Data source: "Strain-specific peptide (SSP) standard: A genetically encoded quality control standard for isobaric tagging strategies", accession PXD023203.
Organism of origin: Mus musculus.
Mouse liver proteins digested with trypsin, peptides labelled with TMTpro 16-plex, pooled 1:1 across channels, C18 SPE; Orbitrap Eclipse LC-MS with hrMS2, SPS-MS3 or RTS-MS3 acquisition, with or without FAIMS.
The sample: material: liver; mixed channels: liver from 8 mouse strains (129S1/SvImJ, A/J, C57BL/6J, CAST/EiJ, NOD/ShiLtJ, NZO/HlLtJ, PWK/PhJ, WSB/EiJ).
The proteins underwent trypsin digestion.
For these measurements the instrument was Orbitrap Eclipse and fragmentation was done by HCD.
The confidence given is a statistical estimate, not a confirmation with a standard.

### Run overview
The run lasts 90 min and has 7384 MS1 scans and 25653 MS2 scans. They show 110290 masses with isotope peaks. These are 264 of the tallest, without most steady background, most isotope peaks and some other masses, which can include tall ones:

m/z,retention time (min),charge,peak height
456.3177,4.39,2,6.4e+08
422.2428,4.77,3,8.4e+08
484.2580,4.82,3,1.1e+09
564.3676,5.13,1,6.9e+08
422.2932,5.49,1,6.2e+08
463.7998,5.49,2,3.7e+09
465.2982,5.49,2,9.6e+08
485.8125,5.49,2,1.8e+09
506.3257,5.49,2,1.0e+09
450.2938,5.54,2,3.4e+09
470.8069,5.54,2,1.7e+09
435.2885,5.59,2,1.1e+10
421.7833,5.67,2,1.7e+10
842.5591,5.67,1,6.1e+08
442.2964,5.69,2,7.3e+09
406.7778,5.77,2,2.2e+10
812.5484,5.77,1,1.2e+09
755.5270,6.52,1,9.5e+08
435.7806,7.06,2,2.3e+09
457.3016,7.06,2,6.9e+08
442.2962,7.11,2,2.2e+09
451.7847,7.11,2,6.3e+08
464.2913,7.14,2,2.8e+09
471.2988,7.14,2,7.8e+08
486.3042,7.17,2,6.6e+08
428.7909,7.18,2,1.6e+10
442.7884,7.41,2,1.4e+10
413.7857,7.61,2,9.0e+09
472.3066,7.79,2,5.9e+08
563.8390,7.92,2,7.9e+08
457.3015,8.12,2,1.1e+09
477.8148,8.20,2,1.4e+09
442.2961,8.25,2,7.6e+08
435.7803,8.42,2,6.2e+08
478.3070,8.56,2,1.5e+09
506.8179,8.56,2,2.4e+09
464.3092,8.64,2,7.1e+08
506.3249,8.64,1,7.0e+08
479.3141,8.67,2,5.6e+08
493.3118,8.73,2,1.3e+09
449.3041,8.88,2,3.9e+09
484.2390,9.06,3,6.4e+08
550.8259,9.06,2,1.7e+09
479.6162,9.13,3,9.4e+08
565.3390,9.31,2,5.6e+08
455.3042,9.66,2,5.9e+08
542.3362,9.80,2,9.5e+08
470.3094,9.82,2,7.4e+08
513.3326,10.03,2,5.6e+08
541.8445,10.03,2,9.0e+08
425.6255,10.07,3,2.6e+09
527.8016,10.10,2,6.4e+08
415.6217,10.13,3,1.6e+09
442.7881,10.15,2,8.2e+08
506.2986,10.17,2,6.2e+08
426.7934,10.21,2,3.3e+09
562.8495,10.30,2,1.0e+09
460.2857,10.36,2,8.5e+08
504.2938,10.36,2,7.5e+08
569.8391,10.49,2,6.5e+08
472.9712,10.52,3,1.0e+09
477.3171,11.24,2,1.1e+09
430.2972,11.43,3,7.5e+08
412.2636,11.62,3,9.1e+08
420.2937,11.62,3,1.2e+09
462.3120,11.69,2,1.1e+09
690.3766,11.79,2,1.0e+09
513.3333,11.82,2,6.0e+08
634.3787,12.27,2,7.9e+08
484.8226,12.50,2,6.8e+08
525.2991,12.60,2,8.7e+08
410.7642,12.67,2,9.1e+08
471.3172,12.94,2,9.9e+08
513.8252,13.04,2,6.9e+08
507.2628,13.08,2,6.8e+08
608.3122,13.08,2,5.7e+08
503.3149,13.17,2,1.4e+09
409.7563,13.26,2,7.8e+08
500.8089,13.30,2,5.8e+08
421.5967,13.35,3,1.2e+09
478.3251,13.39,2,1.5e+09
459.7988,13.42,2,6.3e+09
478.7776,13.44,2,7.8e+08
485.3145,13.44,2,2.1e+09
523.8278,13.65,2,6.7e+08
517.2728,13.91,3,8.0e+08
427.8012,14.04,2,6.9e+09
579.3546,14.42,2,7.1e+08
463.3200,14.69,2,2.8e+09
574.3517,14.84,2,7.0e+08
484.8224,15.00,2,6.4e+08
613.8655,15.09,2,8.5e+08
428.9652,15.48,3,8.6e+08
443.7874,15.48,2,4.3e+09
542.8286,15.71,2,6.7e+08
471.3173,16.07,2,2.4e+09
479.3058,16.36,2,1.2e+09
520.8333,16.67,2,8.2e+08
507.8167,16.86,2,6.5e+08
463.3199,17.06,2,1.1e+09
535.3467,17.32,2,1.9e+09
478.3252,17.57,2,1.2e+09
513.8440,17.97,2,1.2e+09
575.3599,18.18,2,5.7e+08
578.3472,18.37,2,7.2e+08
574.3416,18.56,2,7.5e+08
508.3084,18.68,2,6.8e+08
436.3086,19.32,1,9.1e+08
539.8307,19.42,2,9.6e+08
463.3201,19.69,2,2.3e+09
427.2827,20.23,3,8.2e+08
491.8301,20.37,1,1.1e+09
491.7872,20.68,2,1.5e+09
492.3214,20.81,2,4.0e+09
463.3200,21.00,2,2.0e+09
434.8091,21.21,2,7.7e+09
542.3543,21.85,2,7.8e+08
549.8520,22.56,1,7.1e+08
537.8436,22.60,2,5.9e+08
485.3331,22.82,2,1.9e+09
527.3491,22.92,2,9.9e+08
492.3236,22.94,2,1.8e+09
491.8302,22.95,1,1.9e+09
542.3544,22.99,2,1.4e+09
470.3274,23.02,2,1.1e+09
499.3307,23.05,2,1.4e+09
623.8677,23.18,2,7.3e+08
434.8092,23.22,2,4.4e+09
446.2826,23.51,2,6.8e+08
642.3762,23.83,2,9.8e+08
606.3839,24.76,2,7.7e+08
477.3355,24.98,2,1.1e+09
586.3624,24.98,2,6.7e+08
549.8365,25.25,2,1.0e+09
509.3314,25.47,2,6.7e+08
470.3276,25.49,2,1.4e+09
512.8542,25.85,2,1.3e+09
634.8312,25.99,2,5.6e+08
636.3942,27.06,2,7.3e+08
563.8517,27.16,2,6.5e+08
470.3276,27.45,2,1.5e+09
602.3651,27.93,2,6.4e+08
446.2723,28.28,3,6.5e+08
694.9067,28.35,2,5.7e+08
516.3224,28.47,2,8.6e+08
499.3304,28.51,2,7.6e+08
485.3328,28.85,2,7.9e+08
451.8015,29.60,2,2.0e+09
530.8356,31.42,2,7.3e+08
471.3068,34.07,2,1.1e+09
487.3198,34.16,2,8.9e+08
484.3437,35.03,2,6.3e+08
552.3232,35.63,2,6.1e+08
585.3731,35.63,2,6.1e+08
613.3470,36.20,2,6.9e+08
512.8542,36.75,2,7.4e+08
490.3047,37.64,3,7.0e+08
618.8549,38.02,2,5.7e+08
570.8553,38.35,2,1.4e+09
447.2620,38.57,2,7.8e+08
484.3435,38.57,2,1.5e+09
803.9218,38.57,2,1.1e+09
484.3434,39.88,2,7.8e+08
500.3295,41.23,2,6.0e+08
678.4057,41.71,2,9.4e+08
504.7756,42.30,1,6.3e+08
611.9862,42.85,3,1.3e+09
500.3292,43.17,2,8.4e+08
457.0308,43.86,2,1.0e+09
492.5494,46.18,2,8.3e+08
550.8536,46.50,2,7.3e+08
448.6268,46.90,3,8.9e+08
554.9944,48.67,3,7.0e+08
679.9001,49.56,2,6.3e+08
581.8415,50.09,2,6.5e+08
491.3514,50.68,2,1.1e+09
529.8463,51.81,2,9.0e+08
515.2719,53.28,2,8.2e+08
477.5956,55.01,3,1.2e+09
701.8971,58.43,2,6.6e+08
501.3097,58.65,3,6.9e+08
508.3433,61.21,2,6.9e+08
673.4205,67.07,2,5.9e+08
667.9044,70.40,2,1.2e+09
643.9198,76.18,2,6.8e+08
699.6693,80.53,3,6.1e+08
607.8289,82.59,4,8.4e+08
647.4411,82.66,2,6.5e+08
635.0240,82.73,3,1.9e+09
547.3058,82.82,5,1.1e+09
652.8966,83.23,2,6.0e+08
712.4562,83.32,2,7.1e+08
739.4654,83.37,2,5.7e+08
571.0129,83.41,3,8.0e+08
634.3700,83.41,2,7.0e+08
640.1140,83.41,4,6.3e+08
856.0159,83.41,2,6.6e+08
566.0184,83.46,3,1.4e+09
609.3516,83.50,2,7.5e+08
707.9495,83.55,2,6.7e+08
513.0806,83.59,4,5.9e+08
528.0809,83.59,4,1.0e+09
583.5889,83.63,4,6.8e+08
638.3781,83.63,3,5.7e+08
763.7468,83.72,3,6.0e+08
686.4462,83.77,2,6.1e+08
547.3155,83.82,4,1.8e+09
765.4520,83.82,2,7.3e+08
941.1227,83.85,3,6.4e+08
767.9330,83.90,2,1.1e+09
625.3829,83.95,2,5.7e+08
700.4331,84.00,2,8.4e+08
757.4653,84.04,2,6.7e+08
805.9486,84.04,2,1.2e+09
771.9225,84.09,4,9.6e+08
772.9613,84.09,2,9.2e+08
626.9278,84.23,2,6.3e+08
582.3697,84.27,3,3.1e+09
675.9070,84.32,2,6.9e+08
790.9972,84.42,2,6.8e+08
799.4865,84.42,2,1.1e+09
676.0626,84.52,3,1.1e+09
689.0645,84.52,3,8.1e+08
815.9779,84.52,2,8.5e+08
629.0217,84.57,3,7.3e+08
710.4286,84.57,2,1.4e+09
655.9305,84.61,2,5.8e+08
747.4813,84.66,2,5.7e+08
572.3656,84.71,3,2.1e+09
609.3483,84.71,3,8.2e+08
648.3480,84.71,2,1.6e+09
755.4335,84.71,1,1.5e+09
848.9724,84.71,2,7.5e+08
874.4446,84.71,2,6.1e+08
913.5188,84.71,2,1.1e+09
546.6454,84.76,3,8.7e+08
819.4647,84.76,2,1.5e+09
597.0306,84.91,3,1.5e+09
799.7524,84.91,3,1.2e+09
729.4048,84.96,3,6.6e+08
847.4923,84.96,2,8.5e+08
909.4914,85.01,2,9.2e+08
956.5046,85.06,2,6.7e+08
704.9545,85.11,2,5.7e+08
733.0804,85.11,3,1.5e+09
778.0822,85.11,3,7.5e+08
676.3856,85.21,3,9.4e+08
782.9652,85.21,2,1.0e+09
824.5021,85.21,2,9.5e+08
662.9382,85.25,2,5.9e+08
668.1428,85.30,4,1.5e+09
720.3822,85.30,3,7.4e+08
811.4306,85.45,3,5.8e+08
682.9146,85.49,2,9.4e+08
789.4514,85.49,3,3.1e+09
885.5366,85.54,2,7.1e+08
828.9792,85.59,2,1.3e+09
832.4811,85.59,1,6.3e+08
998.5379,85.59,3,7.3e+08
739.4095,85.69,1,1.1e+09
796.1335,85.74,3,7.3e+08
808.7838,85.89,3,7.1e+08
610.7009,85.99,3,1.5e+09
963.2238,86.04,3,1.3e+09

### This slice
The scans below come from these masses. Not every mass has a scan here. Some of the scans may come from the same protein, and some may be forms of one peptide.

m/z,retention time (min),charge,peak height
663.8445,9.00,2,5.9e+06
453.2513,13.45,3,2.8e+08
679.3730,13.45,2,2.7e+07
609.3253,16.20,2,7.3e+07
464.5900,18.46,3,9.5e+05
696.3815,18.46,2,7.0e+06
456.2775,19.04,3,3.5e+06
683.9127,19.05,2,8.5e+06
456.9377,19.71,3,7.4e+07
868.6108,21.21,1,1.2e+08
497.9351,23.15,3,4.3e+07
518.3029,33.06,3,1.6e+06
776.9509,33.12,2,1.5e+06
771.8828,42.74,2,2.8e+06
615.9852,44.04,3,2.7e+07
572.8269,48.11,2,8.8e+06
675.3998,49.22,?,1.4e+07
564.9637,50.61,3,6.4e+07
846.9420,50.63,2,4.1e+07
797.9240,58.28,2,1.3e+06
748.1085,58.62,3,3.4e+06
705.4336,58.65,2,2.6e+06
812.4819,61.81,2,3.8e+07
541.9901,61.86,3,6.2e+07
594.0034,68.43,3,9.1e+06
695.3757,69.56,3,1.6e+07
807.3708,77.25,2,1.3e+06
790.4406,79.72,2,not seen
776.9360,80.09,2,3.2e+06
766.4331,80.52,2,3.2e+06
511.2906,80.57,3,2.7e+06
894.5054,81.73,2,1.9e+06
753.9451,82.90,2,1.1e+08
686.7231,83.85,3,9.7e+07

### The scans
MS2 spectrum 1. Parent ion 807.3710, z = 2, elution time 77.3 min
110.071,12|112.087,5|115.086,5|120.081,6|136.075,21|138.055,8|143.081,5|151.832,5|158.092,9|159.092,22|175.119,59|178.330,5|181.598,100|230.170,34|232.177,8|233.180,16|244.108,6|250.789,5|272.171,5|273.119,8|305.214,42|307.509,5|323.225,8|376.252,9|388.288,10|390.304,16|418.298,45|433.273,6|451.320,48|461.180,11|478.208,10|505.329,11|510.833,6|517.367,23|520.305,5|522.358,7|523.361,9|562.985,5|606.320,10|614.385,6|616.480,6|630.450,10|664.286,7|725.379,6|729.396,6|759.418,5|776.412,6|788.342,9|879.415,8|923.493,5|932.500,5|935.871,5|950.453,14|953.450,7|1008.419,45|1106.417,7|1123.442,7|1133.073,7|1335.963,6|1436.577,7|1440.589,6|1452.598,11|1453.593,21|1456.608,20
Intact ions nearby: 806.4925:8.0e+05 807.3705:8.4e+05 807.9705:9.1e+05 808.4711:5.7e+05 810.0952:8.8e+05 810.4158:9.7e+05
Peptide candidates:
1) (tmtpro)-WDSDAAWGMDR, 90%
Source protein: ADP-ribosylation factor GTPase-activating protein 2 (Arfgap2, Q99K28)
Peak labels: 112.087 -> R-NH3 immonium, 158.092 -> y1-NH3, 159.092 -> W immonium, 175.119 -> y1, 273.119 -> y2-NH3, 305.214 -> whole tag, 461.180 -> y4-NH3, 478.208 -> y4, 606.320 -> b2, 664.286 -> y5, 788.342 -> y7-H2O, 879.415 -> b5, 950.453 -> b6, 1008.419 -> y9, 1106.417 -> y10-NH3, 1123.442 -> y10

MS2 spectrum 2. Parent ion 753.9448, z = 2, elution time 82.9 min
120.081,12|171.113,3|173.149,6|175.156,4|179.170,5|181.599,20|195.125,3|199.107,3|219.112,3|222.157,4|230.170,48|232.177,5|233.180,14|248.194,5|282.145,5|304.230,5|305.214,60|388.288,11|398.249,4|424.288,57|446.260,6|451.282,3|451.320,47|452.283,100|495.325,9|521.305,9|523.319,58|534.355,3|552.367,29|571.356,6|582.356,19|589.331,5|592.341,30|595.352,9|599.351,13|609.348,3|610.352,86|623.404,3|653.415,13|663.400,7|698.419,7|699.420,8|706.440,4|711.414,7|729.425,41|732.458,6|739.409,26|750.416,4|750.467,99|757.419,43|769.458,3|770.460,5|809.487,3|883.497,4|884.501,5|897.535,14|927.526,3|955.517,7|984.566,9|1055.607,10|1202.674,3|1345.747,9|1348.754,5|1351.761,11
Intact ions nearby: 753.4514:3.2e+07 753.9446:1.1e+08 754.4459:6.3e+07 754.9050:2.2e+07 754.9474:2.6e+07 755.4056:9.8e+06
Peptide candidates:
1) (tmtpro)-FASFLDAK(tmtpro), 75%
Peak labels: 120.081 -> F immonium, 305.214 -> whole tag, 424.288 -> a1, 451.320 -> y1, 452.283 -> b1, 495.325 -> a2, 523.319 -> b2, 582.356 -> a3, 592.341 -> b3-H2O, 610.352 -> b3, 729.425 -> a4, 732.458 -> y4-H2O, 739.409 -> b4-H2O, 750.467 -> y4, 757.419 -> b4, 897.535 -> y5, 984.566 -> y6, 1055.607 -> y7
Apparently also in the isolation window: (tmtpro)-FFVANTAK(tmtpro), charge 2, m/z 753.45; its peaks: 599.351 -> b2, 623.404 -> y3, 698.419 -> b3, 769.458 -> b4, 883.497 -> b5

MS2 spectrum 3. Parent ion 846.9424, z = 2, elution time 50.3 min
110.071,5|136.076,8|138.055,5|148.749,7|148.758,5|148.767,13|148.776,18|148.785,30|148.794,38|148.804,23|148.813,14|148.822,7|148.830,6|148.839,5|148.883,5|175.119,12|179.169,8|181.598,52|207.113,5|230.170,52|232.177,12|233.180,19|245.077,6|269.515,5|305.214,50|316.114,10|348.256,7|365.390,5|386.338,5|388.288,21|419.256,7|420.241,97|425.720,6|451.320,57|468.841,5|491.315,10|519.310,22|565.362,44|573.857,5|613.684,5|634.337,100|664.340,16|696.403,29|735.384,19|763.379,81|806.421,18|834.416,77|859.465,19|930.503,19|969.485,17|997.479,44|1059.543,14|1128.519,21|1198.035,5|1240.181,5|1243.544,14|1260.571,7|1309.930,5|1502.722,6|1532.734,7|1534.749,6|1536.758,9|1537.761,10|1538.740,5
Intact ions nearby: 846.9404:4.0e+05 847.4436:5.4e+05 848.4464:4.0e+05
Peptide candidates:
1) (tmtpro)-DVDEAYMNK(tmtpro), 99%
Source protein: Keratin, type II cytoskeletal 8 (Krt8, P11679) (or a close relative)
Peak labels: 136.076 -> Y immonium, 245.077 -> int DE, 305.214 -> whole tag, 316.114 -> int DEA, 420.241 -> b1, 451.320 -> y1, 491.315 -> a2, 519.310 -> b2, 565.362 -> y2, 634.337 -> b3, 696.403 -> y3, 735.384 -> a4, 763.379 -> b4, 806.421 -> a5, 834.416 -> b5, 859.465 -> y4, 930.503 -> y5, 969.485 -> a6, 997.479 -> b6, 1059.543 -> y6, 1128.519 -> b7

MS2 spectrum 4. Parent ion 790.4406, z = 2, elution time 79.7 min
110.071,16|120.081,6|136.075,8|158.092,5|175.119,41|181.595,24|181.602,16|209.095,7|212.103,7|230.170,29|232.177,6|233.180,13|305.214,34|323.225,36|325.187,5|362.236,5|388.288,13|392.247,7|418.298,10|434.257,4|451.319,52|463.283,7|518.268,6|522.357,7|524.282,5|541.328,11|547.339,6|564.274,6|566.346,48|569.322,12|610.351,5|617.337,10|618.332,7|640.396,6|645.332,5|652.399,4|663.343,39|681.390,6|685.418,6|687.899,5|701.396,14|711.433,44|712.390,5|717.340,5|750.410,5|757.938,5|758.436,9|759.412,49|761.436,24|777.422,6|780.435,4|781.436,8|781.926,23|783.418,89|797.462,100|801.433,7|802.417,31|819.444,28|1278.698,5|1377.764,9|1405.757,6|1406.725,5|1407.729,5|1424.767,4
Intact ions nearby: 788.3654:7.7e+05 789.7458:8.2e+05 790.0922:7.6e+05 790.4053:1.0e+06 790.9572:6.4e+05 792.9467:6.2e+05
Peptide candidates:
1) (tmtpro)-LEVDPNIQAVR and a sodium ion in place of a proton (+21.982 Da), position not fixed by the fragments, 40%
Source protein: Keratin, type II cytoskeletal 8 (Krt8, P11679) (or a close relative), if the peptide is right
Peak labels: 158.092 -> y1-NH3, 175.119 -> y1, 305.214 -> whole tag, 325.187 -> int PNI, 418.298 -> b1, 524.282 -> int PNIQA, 541.328 -> a2, 569.322 -> b2, 640.396 -> a3, 780.435 -> y7-NH3, 781.436 -> precursor-H2O 2+, 781.926 -> precursor-NH3 2+, 783.418 -> b4, 797.462 -> y7, 1377.764 -> a10, 1405.757 -> b10

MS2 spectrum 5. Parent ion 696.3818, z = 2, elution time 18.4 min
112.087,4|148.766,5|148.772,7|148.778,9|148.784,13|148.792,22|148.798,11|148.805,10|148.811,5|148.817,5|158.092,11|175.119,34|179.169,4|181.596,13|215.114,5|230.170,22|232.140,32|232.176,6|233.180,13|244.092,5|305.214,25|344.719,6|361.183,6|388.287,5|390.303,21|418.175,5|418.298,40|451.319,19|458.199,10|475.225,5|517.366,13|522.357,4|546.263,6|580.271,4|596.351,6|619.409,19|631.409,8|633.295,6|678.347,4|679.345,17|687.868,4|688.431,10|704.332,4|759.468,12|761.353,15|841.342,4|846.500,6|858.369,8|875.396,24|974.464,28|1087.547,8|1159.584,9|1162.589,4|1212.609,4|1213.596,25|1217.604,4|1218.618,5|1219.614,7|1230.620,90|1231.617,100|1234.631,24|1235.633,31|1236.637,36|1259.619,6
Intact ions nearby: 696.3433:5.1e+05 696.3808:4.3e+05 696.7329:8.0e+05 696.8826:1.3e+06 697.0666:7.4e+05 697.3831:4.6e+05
Peptide candidates:
1) (tmtpro)-LVNGASANEGR, 99%
Source protein: Galectin-3-binding protein (Lgals3bp, Q07797)
Peak labels: 112.087 -> R-NH3 immonium, 158.092 -> y1-NH3, 175.119 -> y1, 215.114 -> y2-NH3, 232.140 -> y2, 305.214 -> whole tag, 361.183 -> y3, 390.303 -> a1, 418.298 -> b1, 458.199 -> y4-NH3, 475.225 -> y4, 517.366 -> b2, 546.263 -> y5, 631.409 -> b3, 633.295 -> y6, 687.868 -> precursor-NH3 2+, 688.431 -> b4, 704.332 -> y7, 759.468 -> b5, 761.353 -> y8, 846.500 -> b6, 858.369 -> y9-NH3, 875.396 -> y9, 974.464 -> y10

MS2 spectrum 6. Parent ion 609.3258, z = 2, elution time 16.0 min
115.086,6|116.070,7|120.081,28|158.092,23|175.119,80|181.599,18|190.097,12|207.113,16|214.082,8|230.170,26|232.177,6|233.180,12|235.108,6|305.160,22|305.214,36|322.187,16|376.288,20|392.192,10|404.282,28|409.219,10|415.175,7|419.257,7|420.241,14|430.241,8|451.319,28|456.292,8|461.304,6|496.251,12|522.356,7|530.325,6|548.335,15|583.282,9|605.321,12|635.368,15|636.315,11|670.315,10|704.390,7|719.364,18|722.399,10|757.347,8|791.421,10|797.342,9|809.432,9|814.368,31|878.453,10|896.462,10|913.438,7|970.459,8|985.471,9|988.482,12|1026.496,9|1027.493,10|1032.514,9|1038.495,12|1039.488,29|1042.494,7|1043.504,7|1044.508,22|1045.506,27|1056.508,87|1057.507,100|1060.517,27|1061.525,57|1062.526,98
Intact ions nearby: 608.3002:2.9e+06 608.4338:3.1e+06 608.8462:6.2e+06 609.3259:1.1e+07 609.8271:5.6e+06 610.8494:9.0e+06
Peptide candidates:
1) (tmtpro)-VGSSSSSFR, 99%
Source protein: Keratin, type II cytoskeletal 8 (Krt8, P11679) (or a close relative)
Peak labels: 120.081 -> F immonium, 158.092 -> y1-NH3, 175.119 -> y1, 305.160 -> y2-NH3, 305.214 -> whole tag, 322.187 -> y2, 376.288 -> a1, 392.192 -> y3-NH3, 404.282 -> b1, 409.219 -> y3, 461.304 -> b2, 496.251 -> y4, 530.325 -> b3-H2O, 548.335 -> b3, 583.282 -> y5, 635.368 -> b4, 670.315 -> y6, 704.390 -> b5-H2O, 722.399 -> b5, 757.347 -> y7, 791.421 -> b6-H2O, 797.342 -> y8-NH3, 809.432 -> b6, 814.368 -> y8, 878.453 -> b7-H2O, 896.462 -> b7

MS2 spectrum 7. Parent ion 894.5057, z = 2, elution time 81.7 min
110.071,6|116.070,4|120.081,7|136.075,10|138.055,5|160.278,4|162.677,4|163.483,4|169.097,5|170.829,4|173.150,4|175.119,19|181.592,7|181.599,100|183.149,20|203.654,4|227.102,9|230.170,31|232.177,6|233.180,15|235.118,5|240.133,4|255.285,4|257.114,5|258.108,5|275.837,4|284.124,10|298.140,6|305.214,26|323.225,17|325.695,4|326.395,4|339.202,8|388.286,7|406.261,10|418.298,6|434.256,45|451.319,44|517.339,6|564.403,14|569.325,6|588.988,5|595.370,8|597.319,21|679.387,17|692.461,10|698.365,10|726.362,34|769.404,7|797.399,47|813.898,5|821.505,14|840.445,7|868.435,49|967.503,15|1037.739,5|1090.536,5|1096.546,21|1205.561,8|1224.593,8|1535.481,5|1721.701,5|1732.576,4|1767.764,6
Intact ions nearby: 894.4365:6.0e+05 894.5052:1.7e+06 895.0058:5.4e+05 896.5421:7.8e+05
Peptide candidates:
1) (tmtpro)-EYEAAVEQLK(tmtpro), 99%
Source protein: ATPase family AAA domain-containing protein 3A (Atad3a, Q925I1)
Peak labels: 136.075 -> Y immonium, 258.108 -> int EQ, 305.214 -> whole tag, 406.261 -> a1, 434.256 -> b1, 451.319 -> y1, 564.403 -> y2, 569.325 -> a2, 597.319 -> b2, 692.461 -> y3, 698.365 -> a3, 726.362 -> b3, 769.404 -> a4, 797.399 -> b4, 821.505 -> y4, 840.445 -> a5, 868.435 -> b5, 967.503 -> b6, 1096.546 -> b7

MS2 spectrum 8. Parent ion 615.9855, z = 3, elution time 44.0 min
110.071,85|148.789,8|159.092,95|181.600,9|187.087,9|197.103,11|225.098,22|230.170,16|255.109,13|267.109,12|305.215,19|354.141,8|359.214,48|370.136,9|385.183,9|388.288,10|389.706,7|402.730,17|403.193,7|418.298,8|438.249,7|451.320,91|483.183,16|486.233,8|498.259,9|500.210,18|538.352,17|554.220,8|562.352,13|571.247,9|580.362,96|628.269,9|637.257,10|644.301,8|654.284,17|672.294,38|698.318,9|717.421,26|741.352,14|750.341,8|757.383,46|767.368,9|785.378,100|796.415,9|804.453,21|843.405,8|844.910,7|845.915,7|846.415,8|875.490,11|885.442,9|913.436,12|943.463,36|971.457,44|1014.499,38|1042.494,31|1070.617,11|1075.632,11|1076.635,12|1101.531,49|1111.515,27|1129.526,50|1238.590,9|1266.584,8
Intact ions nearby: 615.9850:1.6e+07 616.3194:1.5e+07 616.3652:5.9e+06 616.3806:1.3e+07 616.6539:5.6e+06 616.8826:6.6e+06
Peptide candidates:
1) (ac)-ADRDATLWASHEK(tmtpro), 99%
Source protein: Serine hydroxymethyltransferase, cytosolic (Shmt1, P50431)
Peak labels: 110.071 -> H immonium, 159.092 -> W immonium, 197.103 -> int SH-CO, 225.098 -> int SH, 267.109 -> int HE, 305.215 -> whole tag, 354.141 -> int SHE, 359.214 -> y3 2+, 385.183 -> b3, 402.730 -> y4 2+, 438.249 -> y5 2+, 451.320 -> y1, 483.183 -> b4-NH3, 486.233 -> b8 2+, 500.210 -> b4, 554.220 -> b5-NH3, 562.352 -> y2-H2O, 571.247 -> b5, 580.362 -> y2, 644.301 -> a6, 654.284 -> b6-H2O, 672.294 -> b6, 698.318 -> b12 2+, 717.421 -> y3, 757.383 -> a7, 767.368 -> b7-H2O, 785.378 -> b7, 804.453 -> y4, 875.490 -> y5, 943.463 -> a8, 971.457 -> b8, 1014.499 -> a9, 1042.494 -> b9, 1101.531 -> a10, 1111.515 -> b10-H2O, 1129.526 -> b10, 1238.590 -> a11, 1266.584 -> b11

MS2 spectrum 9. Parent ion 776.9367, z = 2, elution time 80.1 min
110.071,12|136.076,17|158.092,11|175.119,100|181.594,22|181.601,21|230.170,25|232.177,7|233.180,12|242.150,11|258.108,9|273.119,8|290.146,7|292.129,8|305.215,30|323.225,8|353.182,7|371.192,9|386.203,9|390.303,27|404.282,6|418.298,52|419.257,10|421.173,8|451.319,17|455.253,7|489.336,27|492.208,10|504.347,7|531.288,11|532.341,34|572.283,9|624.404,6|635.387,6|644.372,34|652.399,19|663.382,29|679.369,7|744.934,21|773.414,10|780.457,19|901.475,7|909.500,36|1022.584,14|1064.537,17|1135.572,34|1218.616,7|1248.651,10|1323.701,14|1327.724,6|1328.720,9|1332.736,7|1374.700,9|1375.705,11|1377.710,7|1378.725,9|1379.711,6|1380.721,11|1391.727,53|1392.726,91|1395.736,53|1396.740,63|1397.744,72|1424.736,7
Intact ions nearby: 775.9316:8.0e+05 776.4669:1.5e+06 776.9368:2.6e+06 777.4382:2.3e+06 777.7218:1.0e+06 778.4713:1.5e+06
Peptide candidates:
1) (tmtpro)-LAYQELQIDR, 99%
Source protein: ADP-ribosylation factor GTPase-activating protein 2 (Arfgap2, Q99K28)
Peak labels: 136.076 -> Y immonium, 158.092 -> y1-NH3, 175.119 -> y1, 273.119 -> y2-NH3, 290.146 -> y2, 305.215 -> whole tag, 353.182 -> int QEL-H2O, 371.192 -> int QEL, 386.203 -> y3-NH3, 390.303 -> a1, 418.298 -> b1, 421.173 -> int YQE, 489.336 -> b2, 492.208 -> int AYQE, 531.288 -> y4, 624.404 -> a3, 644.372 -> y5, 652.399 -> b3, 773.414 -> y6, 780.457 -> b4, 901.475 -> y7, 909.500 -> b5, 1022.584 -> b6, 1064.537 -> y8, 1135.572 -> y9

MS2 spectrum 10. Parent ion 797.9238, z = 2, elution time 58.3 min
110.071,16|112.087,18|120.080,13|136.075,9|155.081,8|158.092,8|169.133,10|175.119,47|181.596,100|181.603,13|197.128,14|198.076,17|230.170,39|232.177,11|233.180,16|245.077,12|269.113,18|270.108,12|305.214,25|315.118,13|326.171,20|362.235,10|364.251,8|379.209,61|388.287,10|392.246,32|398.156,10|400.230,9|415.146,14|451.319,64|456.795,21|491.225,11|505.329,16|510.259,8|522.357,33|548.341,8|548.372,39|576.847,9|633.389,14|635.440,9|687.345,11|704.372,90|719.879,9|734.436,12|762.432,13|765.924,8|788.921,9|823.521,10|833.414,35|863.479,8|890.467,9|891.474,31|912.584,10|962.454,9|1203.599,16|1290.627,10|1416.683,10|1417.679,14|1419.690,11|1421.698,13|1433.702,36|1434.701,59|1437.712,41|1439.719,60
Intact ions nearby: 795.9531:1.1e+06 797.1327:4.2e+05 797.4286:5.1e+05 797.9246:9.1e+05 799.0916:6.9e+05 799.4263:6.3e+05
Peptide candidates:
1) (tmtpro)-SLQEEPVEGFR, 99%
Source protein: Ubiquitin-conjugating enzyme E2 R2 (Ube2r2, Q6ZWZ2)
Peak labels: 112.087 -> R-NH3 immonium, 120.080 -> F immonium, 158.092 -> y1-NH3, 175.119 -> y1, 305.214 -> whole tag, 326.171 -> int EPV, 364.251 -> a1, 379.209 -> y3, 392.246 -> b1, 491.225 -> y4-NH3, 505.329 -> b2, 633.389 -> b3, 687.345 -> y6-NH3, 704.372 -> y6, 734.436 -> a4, 762.432 -> b4, 788.921 -> precursor-H2O 2+, 833.414 -> y7, 863.479 -> a5, 891.474 -> b5, 962.454 -> y8, 1203.599 -> y10

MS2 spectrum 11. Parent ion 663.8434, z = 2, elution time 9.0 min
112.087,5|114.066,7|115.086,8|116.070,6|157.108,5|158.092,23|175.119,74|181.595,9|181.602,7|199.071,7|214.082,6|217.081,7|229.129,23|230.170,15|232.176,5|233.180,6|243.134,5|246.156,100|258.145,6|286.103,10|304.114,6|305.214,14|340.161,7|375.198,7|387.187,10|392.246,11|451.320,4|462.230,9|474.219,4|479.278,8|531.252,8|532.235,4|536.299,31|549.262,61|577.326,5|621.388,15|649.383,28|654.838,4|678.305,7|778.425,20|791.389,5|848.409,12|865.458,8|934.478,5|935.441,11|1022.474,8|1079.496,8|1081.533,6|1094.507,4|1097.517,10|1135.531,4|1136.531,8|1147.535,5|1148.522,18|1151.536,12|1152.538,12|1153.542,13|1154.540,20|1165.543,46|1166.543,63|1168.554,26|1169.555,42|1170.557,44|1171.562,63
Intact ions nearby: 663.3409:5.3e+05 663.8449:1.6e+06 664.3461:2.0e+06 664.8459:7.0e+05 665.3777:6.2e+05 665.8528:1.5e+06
Peptide candidates:
1) (tmtpro)-SSGLESSEAR, 99%
Source protein: ADP-ribosylation factor GTPase-activating protein 2 (Arfgap2, Q99K28)
Peak labels: 112.087 -> R-NH3 immonium, 157.108 -> y1-H2O, 158.092 -> y1-NH3, 175.119 -> y1, 199.071 -> int ES-H2O, 217.081 -> int ES, 229.129 -> y2-NH3, 243.134 -> int LE, 246.156 -> y2, 258.145 -> int SGL, 286.103 -> int ESS-H2O, 304.114 -> int ESS, 305.214 -> whole tag, 375.198 -> y3, 387.187 -> int SGLE, 392.246 -> b1, 462.230 -> y4, 479.278 -> b2, 531.252 -> y5-H2O, 532.235 -> y5-NH3, 536.299 -> b3, 549.262 -> y5, 621.388 -> a4, 649.383 -> b4, 654.838 -> precursor-H2O 2+, 678.305 -> y6, 778.425 -> b5, 791.389 -> y7, 848.409 -> y8, 865.458 -> b6, 934.478 -> b7-H2O, 935.441 -> y9, 1081.533 -> b8

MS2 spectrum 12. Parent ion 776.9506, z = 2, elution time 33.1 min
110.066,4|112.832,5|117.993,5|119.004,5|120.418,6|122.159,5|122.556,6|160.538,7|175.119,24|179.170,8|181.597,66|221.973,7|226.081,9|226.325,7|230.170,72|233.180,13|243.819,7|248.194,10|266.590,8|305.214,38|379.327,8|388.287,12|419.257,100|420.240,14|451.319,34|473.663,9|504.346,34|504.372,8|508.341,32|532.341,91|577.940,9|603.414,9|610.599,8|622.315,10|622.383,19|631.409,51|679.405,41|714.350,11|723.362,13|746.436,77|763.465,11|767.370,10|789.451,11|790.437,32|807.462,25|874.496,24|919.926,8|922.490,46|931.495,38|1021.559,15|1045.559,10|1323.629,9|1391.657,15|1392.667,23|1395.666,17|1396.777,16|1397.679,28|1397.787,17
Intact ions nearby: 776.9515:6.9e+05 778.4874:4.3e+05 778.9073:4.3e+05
Peptide candidates:
1) (tmtpro)-NLVDQGNGK(tmtpro), 99%
Source protein: Cysteine dioxygenase type 1 (Cdo1, P60334)
Peak labels: 305.214 -> whole tag, 419.257 -> b1, 451.319 -> y1, 504.346 -> a2, 508.341 -> y2, 532.341 -> b2, 603.414 -> a3, 622.383 -> y3, 631.409 -> b3, 679.405 -> y4, 746.436 -> b4, 790.437 -> y5-NH3, 807.462 -> y5, 874.496 -> b5, 922.490 -> y6, 1021.559 -> y7, 1045.559 -> b7

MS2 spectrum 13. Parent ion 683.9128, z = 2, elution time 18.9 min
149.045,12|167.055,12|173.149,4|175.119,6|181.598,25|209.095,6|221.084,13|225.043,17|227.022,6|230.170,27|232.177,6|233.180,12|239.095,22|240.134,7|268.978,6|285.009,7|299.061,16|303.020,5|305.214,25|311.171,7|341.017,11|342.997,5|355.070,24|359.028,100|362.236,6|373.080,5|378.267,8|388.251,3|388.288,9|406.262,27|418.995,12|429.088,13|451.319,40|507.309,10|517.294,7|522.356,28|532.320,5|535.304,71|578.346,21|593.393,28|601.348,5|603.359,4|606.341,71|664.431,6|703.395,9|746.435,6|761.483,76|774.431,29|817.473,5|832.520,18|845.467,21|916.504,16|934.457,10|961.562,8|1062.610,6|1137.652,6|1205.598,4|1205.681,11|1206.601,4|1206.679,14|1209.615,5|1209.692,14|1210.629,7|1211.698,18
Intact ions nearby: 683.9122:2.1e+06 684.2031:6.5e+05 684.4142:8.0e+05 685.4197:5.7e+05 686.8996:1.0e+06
Peptide candidates:
1) (tmtpro)-TEAPAAAK(tmtpro), 99%
Source protein: Vesicle-associated membrane protein-associated protein B (Vapb, Q9QY76)
Peak labels: 240.134 -> int APA, 305.214 -> whole tag, 311.171 -> int APAA, 378.267 -> a1, 406.262 -> b1, 451.319 -> y1, 507.309 -> a2, 517.294 -> b2-H2O, 522.356 -> y2, 535.304 -> b2, 578.346 -> a3, 593.393 -> y3, 606.341 -> b3, 664.431 -> y4, 703.395 -> b4, 746.435 -> a5, 761.483 -> y5, 774.431 -> b5, 817.473 -> a6, 832.520 -> y6, 845.467 -> b6, 916.504 -> b7, 961.562 -> y7

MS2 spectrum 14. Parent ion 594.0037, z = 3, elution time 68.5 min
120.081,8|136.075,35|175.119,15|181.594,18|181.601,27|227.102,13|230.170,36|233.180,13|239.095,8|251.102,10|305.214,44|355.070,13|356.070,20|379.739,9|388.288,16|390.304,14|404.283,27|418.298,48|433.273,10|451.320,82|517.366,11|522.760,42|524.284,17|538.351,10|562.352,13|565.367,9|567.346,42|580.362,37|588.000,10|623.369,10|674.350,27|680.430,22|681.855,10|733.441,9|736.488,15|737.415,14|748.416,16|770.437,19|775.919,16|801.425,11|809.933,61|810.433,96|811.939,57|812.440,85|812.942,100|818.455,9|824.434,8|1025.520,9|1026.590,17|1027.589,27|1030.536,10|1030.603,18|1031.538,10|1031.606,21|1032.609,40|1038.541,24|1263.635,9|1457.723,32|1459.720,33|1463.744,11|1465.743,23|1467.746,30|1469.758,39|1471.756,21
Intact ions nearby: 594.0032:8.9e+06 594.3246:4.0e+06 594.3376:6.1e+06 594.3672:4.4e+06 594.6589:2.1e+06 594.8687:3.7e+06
Peptide candidates:
1) (tmtpro)-LVSESSDVVSK(tmtpro) with a sodium ion in place of a proton (+21.982 Da) (unlocalised), 90%
Source protein: Keratin, type II cytoskeletal 8 (Krt8, P11679) (or a close relative)
Peak labels: 305.214 -> whole tag, 390.304 -> a1, 418.298 -> b1, 451.320 -> y1, 517.366 -> b2, 524.284 -> y7 2+, 538.351 -> y2, 588.000 -> precursor-H2O 3+, 681.855 -> y10 2+, 733.441 -> b4, 736.488 -> y4, 1030.536 -> y7-NH3, 1031.538 -> y7-NH3 isotope, 1263.635 -> y9

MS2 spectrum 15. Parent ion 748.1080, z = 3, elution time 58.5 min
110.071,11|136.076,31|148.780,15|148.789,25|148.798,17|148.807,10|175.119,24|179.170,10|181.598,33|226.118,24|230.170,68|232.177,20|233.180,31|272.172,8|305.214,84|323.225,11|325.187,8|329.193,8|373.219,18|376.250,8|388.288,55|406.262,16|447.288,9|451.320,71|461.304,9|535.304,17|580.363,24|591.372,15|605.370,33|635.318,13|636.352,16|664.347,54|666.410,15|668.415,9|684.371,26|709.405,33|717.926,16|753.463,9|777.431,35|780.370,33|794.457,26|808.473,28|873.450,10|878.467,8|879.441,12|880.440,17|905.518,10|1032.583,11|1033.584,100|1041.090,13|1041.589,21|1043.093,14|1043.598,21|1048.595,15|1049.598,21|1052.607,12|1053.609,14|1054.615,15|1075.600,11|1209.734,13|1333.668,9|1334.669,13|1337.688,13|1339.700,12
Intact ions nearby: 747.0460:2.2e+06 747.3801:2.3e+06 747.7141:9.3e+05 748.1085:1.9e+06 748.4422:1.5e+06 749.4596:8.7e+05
Peptide candidates:
1) (tmtpro)-TEELK(tmtpro)PQVEEK(tmtpro), 99%
Source protein: Ras GTPase-activating protein-binding protein 2 (G3bp2, P97379)
Peak labels: 305.214 -> whole tag, 325.187 -> int PQV, 406.262 -> b1, 451.320 -> y1, 535.304 -> b2, 580.363 -> y2, 605.370 -> b5 2+, 636.352 -> a3, 664.347 -> b3, 709.405 -> y3, 717.926 -> b7 2+, 777.431 -> b4, 808.473 -> y4, 1033.584 -> y6, 1209.734 -> b5

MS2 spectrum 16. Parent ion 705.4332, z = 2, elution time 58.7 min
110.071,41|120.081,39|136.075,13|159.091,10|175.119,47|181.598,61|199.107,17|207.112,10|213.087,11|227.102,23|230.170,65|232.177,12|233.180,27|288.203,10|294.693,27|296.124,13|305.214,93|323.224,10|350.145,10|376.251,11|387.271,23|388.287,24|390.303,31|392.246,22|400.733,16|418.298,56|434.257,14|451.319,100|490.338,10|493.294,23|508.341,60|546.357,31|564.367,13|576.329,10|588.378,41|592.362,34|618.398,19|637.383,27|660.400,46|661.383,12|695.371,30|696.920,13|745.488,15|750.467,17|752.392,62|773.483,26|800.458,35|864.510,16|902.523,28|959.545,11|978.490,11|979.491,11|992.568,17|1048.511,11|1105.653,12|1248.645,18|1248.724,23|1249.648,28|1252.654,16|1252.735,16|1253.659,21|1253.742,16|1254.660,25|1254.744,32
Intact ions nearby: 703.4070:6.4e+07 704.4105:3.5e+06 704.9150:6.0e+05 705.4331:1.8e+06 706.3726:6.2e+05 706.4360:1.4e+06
Peptide candidates:
1) (tmtpro)-LQNLEGK(tmtpro), 99%
Source protein: ADP-ribosylation factor GTPase-activating protein 2 (Arfgap2, Q99K28)
Peak labels: 305.214 -> whole tag, 390.303 -> a1, 418.298 -> b1, 451.319 -> y1, 508.341 -> y2, 546.357 -> b2, 637.383 -> y3, 660.400 -> b3, 696.920 -> precursor-NH3 2+, 745.488 -> a4, 750.467 -> y4, 773.483 -> b4, 864.510 -> y5, 902.523 -> b5, 959.545 -> b6, 992.568 -> y6

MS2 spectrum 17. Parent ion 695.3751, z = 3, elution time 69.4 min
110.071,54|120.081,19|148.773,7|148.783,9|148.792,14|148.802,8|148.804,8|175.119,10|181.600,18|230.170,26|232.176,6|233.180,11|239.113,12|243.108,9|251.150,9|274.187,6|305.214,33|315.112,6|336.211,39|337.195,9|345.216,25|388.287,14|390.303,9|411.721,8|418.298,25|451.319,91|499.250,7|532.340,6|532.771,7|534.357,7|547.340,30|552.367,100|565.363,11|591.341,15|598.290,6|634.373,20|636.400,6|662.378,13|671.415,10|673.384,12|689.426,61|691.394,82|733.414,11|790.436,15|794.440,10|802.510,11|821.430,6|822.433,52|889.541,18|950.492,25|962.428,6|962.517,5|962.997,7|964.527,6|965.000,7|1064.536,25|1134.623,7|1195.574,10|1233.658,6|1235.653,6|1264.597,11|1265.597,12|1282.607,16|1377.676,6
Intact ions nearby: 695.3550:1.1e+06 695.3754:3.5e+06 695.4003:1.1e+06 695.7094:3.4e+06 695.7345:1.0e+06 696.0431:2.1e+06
Peptide candidates:
1) (tmtpro)-LESGMQNMSIHTK(tmtpro), 99%
Source protein: Keratin, type II cytoskeletal 8 (Krt8, P11679) (or a close relative)
Peak labels: 110.071 -> H immonium, 239.113 -> int HT, 243.108 -> int QN, 251.150 -> int IH, 305.214 -> whole tag, 336.211 -> y3-H2O 2+, 345.216 -> y3 2+, 390.303 -> a1, 418.298 -> b1, 451.319 -> y1, 534.357 -> y2-H2O, 547.340 -> b2, 552.367 -> y2, 634.373 -> b3, 671.415 -> y3-H2O, 673.384 -> b4-H2O, 689.426 -> y3, 691.394 -> b4, 794.440 -> a5, 802.510 -> y4, 822.433 -> b5, 889.541 -> y5, 950.492 -> b6, 1064.536 -> b7, 1134.623 -> y7, 1195.574 -> b8, 1264.597 -> b9-H2O, 1265.597 -> b9-H2O isotope, 1282.607 -> b9, 1377.676 -> b10-H2O

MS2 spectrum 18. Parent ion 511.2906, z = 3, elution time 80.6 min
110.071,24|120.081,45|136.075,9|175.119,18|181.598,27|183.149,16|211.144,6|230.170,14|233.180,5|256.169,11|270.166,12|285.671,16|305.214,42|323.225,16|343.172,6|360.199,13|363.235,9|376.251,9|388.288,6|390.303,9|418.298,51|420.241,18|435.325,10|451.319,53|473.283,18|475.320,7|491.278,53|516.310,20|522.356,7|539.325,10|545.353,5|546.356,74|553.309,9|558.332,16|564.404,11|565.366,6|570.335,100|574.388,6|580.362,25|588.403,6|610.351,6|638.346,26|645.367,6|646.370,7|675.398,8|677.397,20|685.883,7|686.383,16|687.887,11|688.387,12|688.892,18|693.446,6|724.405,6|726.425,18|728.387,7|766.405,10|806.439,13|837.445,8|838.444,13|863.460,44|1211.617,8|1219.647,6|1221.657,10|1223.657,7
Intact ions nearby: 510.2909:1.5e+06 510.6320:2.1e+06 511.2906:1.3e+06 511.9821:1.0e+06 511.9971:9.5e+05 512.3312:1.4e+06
Peptide candidates:
1) (tmtpro)-LQMEGVPLGQR, 99%
Source protein: Tetratricopeptide repeat protein 38 (Ttc38, A3KMP2)
Peak labels: 175.119 -> y1, 285.671 -> y5 2+, 305.214 -> whole tag, 343.172 -> y3-NH3, 360.199 -> y3, 390.303 -> a1, 418.298 -> b1, 473.283 -> y4, 546.356 -> b2, 553.309 -> y5-NH3, 570.335 -> y5, 677.397 -> b3, 726.425 -> y7, 806.439 -> b4, 838.444 -> y8-NH3, 863.460 -> b5

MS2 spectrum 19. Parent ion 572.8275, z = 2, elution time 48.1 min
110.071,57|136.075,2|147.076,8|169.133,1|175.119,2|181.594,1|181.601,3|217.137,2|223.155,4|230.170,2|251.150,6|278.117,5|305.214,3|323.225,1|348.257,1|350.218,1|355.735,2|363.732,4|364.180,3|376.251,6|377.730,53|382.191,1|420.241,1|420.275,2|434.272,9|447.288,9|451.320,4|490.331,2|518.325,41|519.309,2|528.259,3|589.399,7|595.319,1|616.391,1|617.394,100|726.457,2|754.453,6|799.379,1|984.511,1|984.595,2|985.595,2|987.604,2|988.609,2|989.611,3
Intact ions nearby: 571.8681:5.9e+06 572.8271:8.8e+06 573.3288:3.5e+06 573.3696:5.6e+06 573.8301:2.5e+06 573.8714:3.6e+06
Peptide candidates:
1) (tmtpro)-AAAVHLMQ, 99%
Source protein: Tetratricopeptide repeat protein 38 (Ttc38, A3KMP2)
Peak labels: 110.071 -> H immonium, 147.076 -> y1, 223.155 -> int HL-CO, 251.150 -> int HL, 278.117 -> y2, 305.214 -> whole tag, 348.257 -> a1, 350.218 -> int VHL, 376.251 -> b1, 377.730 -> b5 2+, 382.191 -> int HLM, 434.272 -> b6 2+, 447.288 -> b2, 490.331 -> a3, 518.325 -> b3, 528.259 -> y4, 589.399 -> a4, 617.394 -> b4, 726.457 -> a5, 754.453 -> b5

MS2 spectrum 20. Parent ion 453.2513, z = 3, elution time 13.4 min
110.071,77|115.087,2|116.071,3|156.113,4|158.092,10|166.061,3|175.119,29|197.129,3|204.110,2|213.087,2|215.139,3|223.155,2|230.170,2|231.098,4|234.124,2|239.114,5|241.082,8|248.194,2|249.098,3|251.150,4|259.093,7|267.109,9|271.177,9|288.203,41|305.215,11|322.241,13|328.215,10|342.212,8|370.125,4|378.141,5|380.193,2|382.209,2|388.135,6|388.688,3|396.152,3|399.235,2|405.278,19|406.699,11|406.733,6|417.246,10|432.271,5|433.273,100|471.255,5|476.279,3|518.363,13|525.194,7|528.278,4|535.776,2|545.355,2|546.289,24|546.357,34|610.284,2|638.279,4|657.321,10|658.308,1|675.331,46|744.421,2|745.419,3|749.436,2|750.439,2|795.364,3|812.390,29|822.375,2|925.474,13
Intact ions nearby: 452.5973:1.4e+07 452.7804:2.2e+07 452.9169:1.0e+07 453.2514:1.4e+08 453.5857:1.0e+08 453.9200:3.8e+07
Peptide candidates:
1) (tmtpro)-QIHEEEIR, 99%
Source protein: Keratin, type II cytoskeletal 8 (Krt8, P11679) (or a close relative)
Peak labels: 110.071 -> H immonium, 158.092 -> y1-NH3, 175.119 -> y1, 223.155 -> int IH-CO, 231.098 -> int EE-CO, 239.114 -> int HE-CO, 241.082 -> int EE-H2O, 249.098 -> int HE-H2O, 251.150 -> int IH, 259.093 -> int EE, 267.109 -> int HE, 271.177 -> y2-NH3, 288.203 -> y2, 305.215 -> whole tag, 342.212 -> b3 2+, 370.125 -> int EEE-H2O, 378.141 -> int HEE-H2O, 380.193 -> int IHE, 388.135 -> int EEE, 396.152 -> int HEE, 399.235 -> y3-H2O, 405.278 -> a1, 406.699 -> y6 2+, 406.733 -> b4 2+, 417.246 -> y3, 433.273 -> b1, 471.255 -> b5 2+, 518.363 -> a2, 525.194 -> int HEEE, 528.278 -> y4-H2O, 535.776 -> b6 2+, 546.289 -> y4, 546.357 -> b2, 657.321 -> y5-H2O, 658.308 -> y5-NH3, 675.331 -> y5, 795.364 -> y6-NH3, 812.390 -> y6, 925.474 -> y7

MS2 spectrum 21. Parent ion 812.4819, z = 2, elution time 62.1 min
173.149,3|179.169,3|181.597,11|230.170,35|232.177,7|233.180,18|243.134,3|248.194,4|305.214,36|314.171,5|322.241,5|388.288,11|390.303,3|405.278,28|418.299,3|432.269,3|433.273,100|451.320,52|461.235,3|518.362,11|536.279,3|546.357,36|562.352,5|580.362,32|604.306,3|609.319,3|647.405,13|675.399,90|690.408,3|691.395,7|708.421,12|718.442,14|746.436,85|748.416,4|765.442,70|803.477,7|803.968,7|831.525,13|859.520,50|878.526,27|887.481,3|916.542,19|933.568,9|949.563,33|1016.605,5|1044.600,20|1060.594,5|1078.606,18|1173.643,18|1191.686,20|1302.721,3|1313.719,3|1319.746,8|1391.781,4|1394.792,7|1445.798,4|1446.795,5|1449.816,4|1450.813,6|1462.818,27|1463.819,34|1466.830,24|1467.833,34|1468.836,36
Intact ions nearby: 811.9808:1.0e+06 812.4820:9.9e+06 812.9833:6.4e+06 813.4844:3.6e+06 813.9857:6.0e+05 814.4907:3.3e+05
Peptide candidates:
1) (tmtpro)-QLEALGQEK(tmtpro), 99%
Source protein: Keratin, type II cytoskeletal 8 (Krt8, P11679) (or a close relative)
Peak labels: 243.134 -> int LE, 305.214 -> whole tag, 314.171 -> int LEA, 405.278 -> a1, 433.273 -> b1, 451.320 -> y1, 518.362 -> a2, 546.357 -> b2, 562.352 -> y2-H2O, 580.362 -> y2, 647.405 -> a3, 675.399 -> b3, 690.408 -> y3-H2O, 691.395 -> y3-NH3, 708.421 -> y3, 718.442 -> a4, 746.436 -> b4, 748.416 -> y4-NH3, 765.442 -> y4, 803.477 -> precursor-H2O 2+, 803.968 -> precursor-NH3 2+, 831.525 -> a5, 859.520 -> b5, 878.526 -> y5, 916.542 -> b6, 949.563 -> y6, 1016.605 -> a7, 1044.600 -> b7, 1060.594 -> y7-H2O, 1078.606 -> y7, 1173.643 -> b8, 1191.686 -> y8

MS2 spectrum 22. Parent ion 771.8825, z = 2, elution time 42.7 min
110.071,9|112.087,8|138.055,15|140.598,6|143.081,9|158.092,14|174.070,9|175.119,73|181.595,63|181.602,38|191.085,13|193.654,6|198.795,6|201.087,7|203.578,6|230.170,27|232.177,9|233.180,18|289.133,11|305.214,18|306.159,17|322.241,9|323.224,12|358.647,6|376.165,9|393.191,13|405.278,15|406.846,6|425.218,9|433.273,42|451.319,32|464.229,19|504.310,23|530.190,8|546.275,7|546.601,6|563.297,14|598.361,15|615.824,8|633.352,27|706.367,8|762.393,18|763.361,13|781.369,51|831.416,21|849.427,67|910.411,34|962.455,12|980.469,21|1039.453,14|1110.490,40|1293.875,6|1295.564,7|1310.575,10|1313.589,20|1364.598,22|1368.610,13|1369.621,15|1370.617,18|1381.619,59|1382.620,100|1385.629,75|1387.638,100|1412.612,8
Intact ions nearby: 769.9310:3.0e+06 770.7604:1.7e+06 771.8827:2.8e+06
Peptide candidates:
1) (tmtpro)-QAEESMVASMR, 99%
Source protein: ADP-ribosylation factor GTPase-activating protein 2 (Arfgap2, Q99K28)
Peak labels: 112.087 -> R-NH3 immonium, 158.092 -> y1-NH3, 175.119 -> y1, 201.087 -> int AE, 289.133 -> y2-NH3, 305.214 -> whole tag, 306.159 -> y2, 376.165 -> y3-NH3, 393.191 -> y3, 405.278 -> a1, 433.273 -> b1, 464.229 -> y4, 504.310 -> b2, 546.275 -> y5-NH3, 563.297 -> y5, 633.352 -> b3, 762.393 -> b4, 781.369 -> y7, 831.416 -> b5-H2O, 849.427 -> b5, 910.411 -> y8, 962.455 -> b6-H2O, 980.469 -> b6, 1039.453 -> y9, 1110.490 -> y10

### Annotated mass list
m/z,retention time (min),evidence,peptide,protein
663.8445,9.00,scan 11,(tmtpro)-SSGLESSEAR,Arfgap2
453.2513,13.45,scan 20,(tmtpro)-QIHEEEIR,Krt8 (or a close relative)
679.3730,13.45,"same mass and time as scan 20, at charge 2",(tmtpro)-QIHEEEIR,Krt8 (or a close relative)
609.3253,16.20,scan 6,(tmtpro)-VGSSSSSFR,Krt8 (or a close relative)
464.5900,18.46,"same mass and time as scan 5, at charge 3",(tmtpro)-LVNGASANEGR,Lgals3bp
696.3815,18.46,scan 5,(tmtpro)-LVNGASANEGR,Lgals3bp
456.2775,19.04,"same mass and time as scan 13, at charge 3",(tmtpro)-TEAPAAAK(tmtpro),Vapb
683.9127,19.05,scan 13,(tmtpro)-TEAPAAAK(tmtpro),Vapb
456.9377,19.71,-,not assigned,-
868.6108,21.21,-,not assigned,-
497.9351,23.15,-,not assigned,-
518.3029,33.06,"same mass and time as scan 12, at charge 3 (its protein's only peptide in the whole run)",(tmtpro)-NLVDQGNGK(tmtpro),Cdo1 (rests on one peptide)
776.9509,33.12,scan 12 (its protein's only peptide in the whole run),(tmtpro)-NLVDQGNGK(tmtpro),Cdo1 (rests on one peptide)
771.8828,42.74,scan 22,(tmtpro)-QAEESMVASMR,Arfgap2
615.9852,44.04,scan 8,(ac)-ADRDATLWASHEK(tmtpro),Shmt1
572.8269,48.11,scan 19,(tmtpro)-AAAVHLMQ,Ttc38
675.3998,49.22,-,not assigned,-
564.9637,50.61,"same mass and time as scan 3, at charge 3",(tmtpro)-DVDEAYMNK(tmtpro),Krt8 (or a close relative)
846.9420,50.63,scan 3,(tmtpro)-DVDEAYMNK(tmtpro),Krt8 (or a close relative)
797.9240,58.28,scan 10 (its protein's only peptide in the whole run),(tmtpro)-SLQEEPVEGFR,Ube2r2 (rests on one peptide)
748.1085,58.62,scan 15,(tmtpro)-TEELK(tmtpro)PQVEEK(tmtpro),G3bp2
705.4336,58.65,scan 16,(tmtpro)-LQNLEGK(tmtpro),Arfgap2
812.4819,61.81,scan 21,(tmtpro)-QLEALGQEK(tmtpro),Krt8 (or a close relative)
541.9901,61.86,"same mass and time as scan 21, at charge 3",(tmtpro)-QLEALGQEK(tmtpro),Krt8 (or a close relative)
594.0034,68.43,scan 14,(tmtpro)-LVSESSDVVSK(tmtpro) + a sodium ion in place of a proton (+21.982 Da) (site open),Krt8 (or a close relative)
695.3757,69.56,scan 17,(tmtpro)-LESGMQNMSIHTK(tmtpro),Krt8 (or a close relative)
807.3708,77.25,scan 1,(tmtpro)-WDSDAAWGMDR,Arfgap2
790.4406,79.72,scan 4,"(tmtpro)-LEVDPNIQAVR plus a sodium ion in place of a proton (+21.982 Da), site not determined (only a guess)","Krt8 (or a close relative), if the peptide is right"
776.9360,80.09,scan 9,(tmtpro)-LAYQELQIDR,Arfgap2
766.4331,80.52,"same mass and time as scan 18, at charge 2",(tmtpro)-LQMEGVPLGQR,Ttc38
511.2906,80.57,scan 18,(tmtpro)-LQMEGVPLGQR,Ttc38
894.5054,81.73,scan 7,(tmtpro)-EYEAAVEQLK(tmtpro),Atad3a
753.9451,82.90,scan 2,(tmtpro)-FASFLDAK(tmtpro) (uncertain),-
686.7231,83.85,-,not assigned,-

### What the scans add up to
- Scans 1, 9, 11, 16 and 22: 5 peptides of ADP-ribosylation factor GTPase-activating protein 2 (Arfgap2, Q99K28). These scans cover residues 264-284, 291-297, 372-382 and 412-421 of its 520 residues.
- Scans 3, 6, 14, 17, 20 and 21: 6 peptides of Keratin, type II cytoskeletal 8 (Krt8, P11679). These scans cover residues 41-49, 156-164, 205-213, 232-239, 408-420 and 480-490 of its 490 residues. Scan 4 may belong here too.
- Scans 18 and 19: 2 peptides of Tetratricopeptide repeat protein 38 (Ttc38, A3KMP2). These scans cover residues 298-308 and 458-465 of its 465 residues.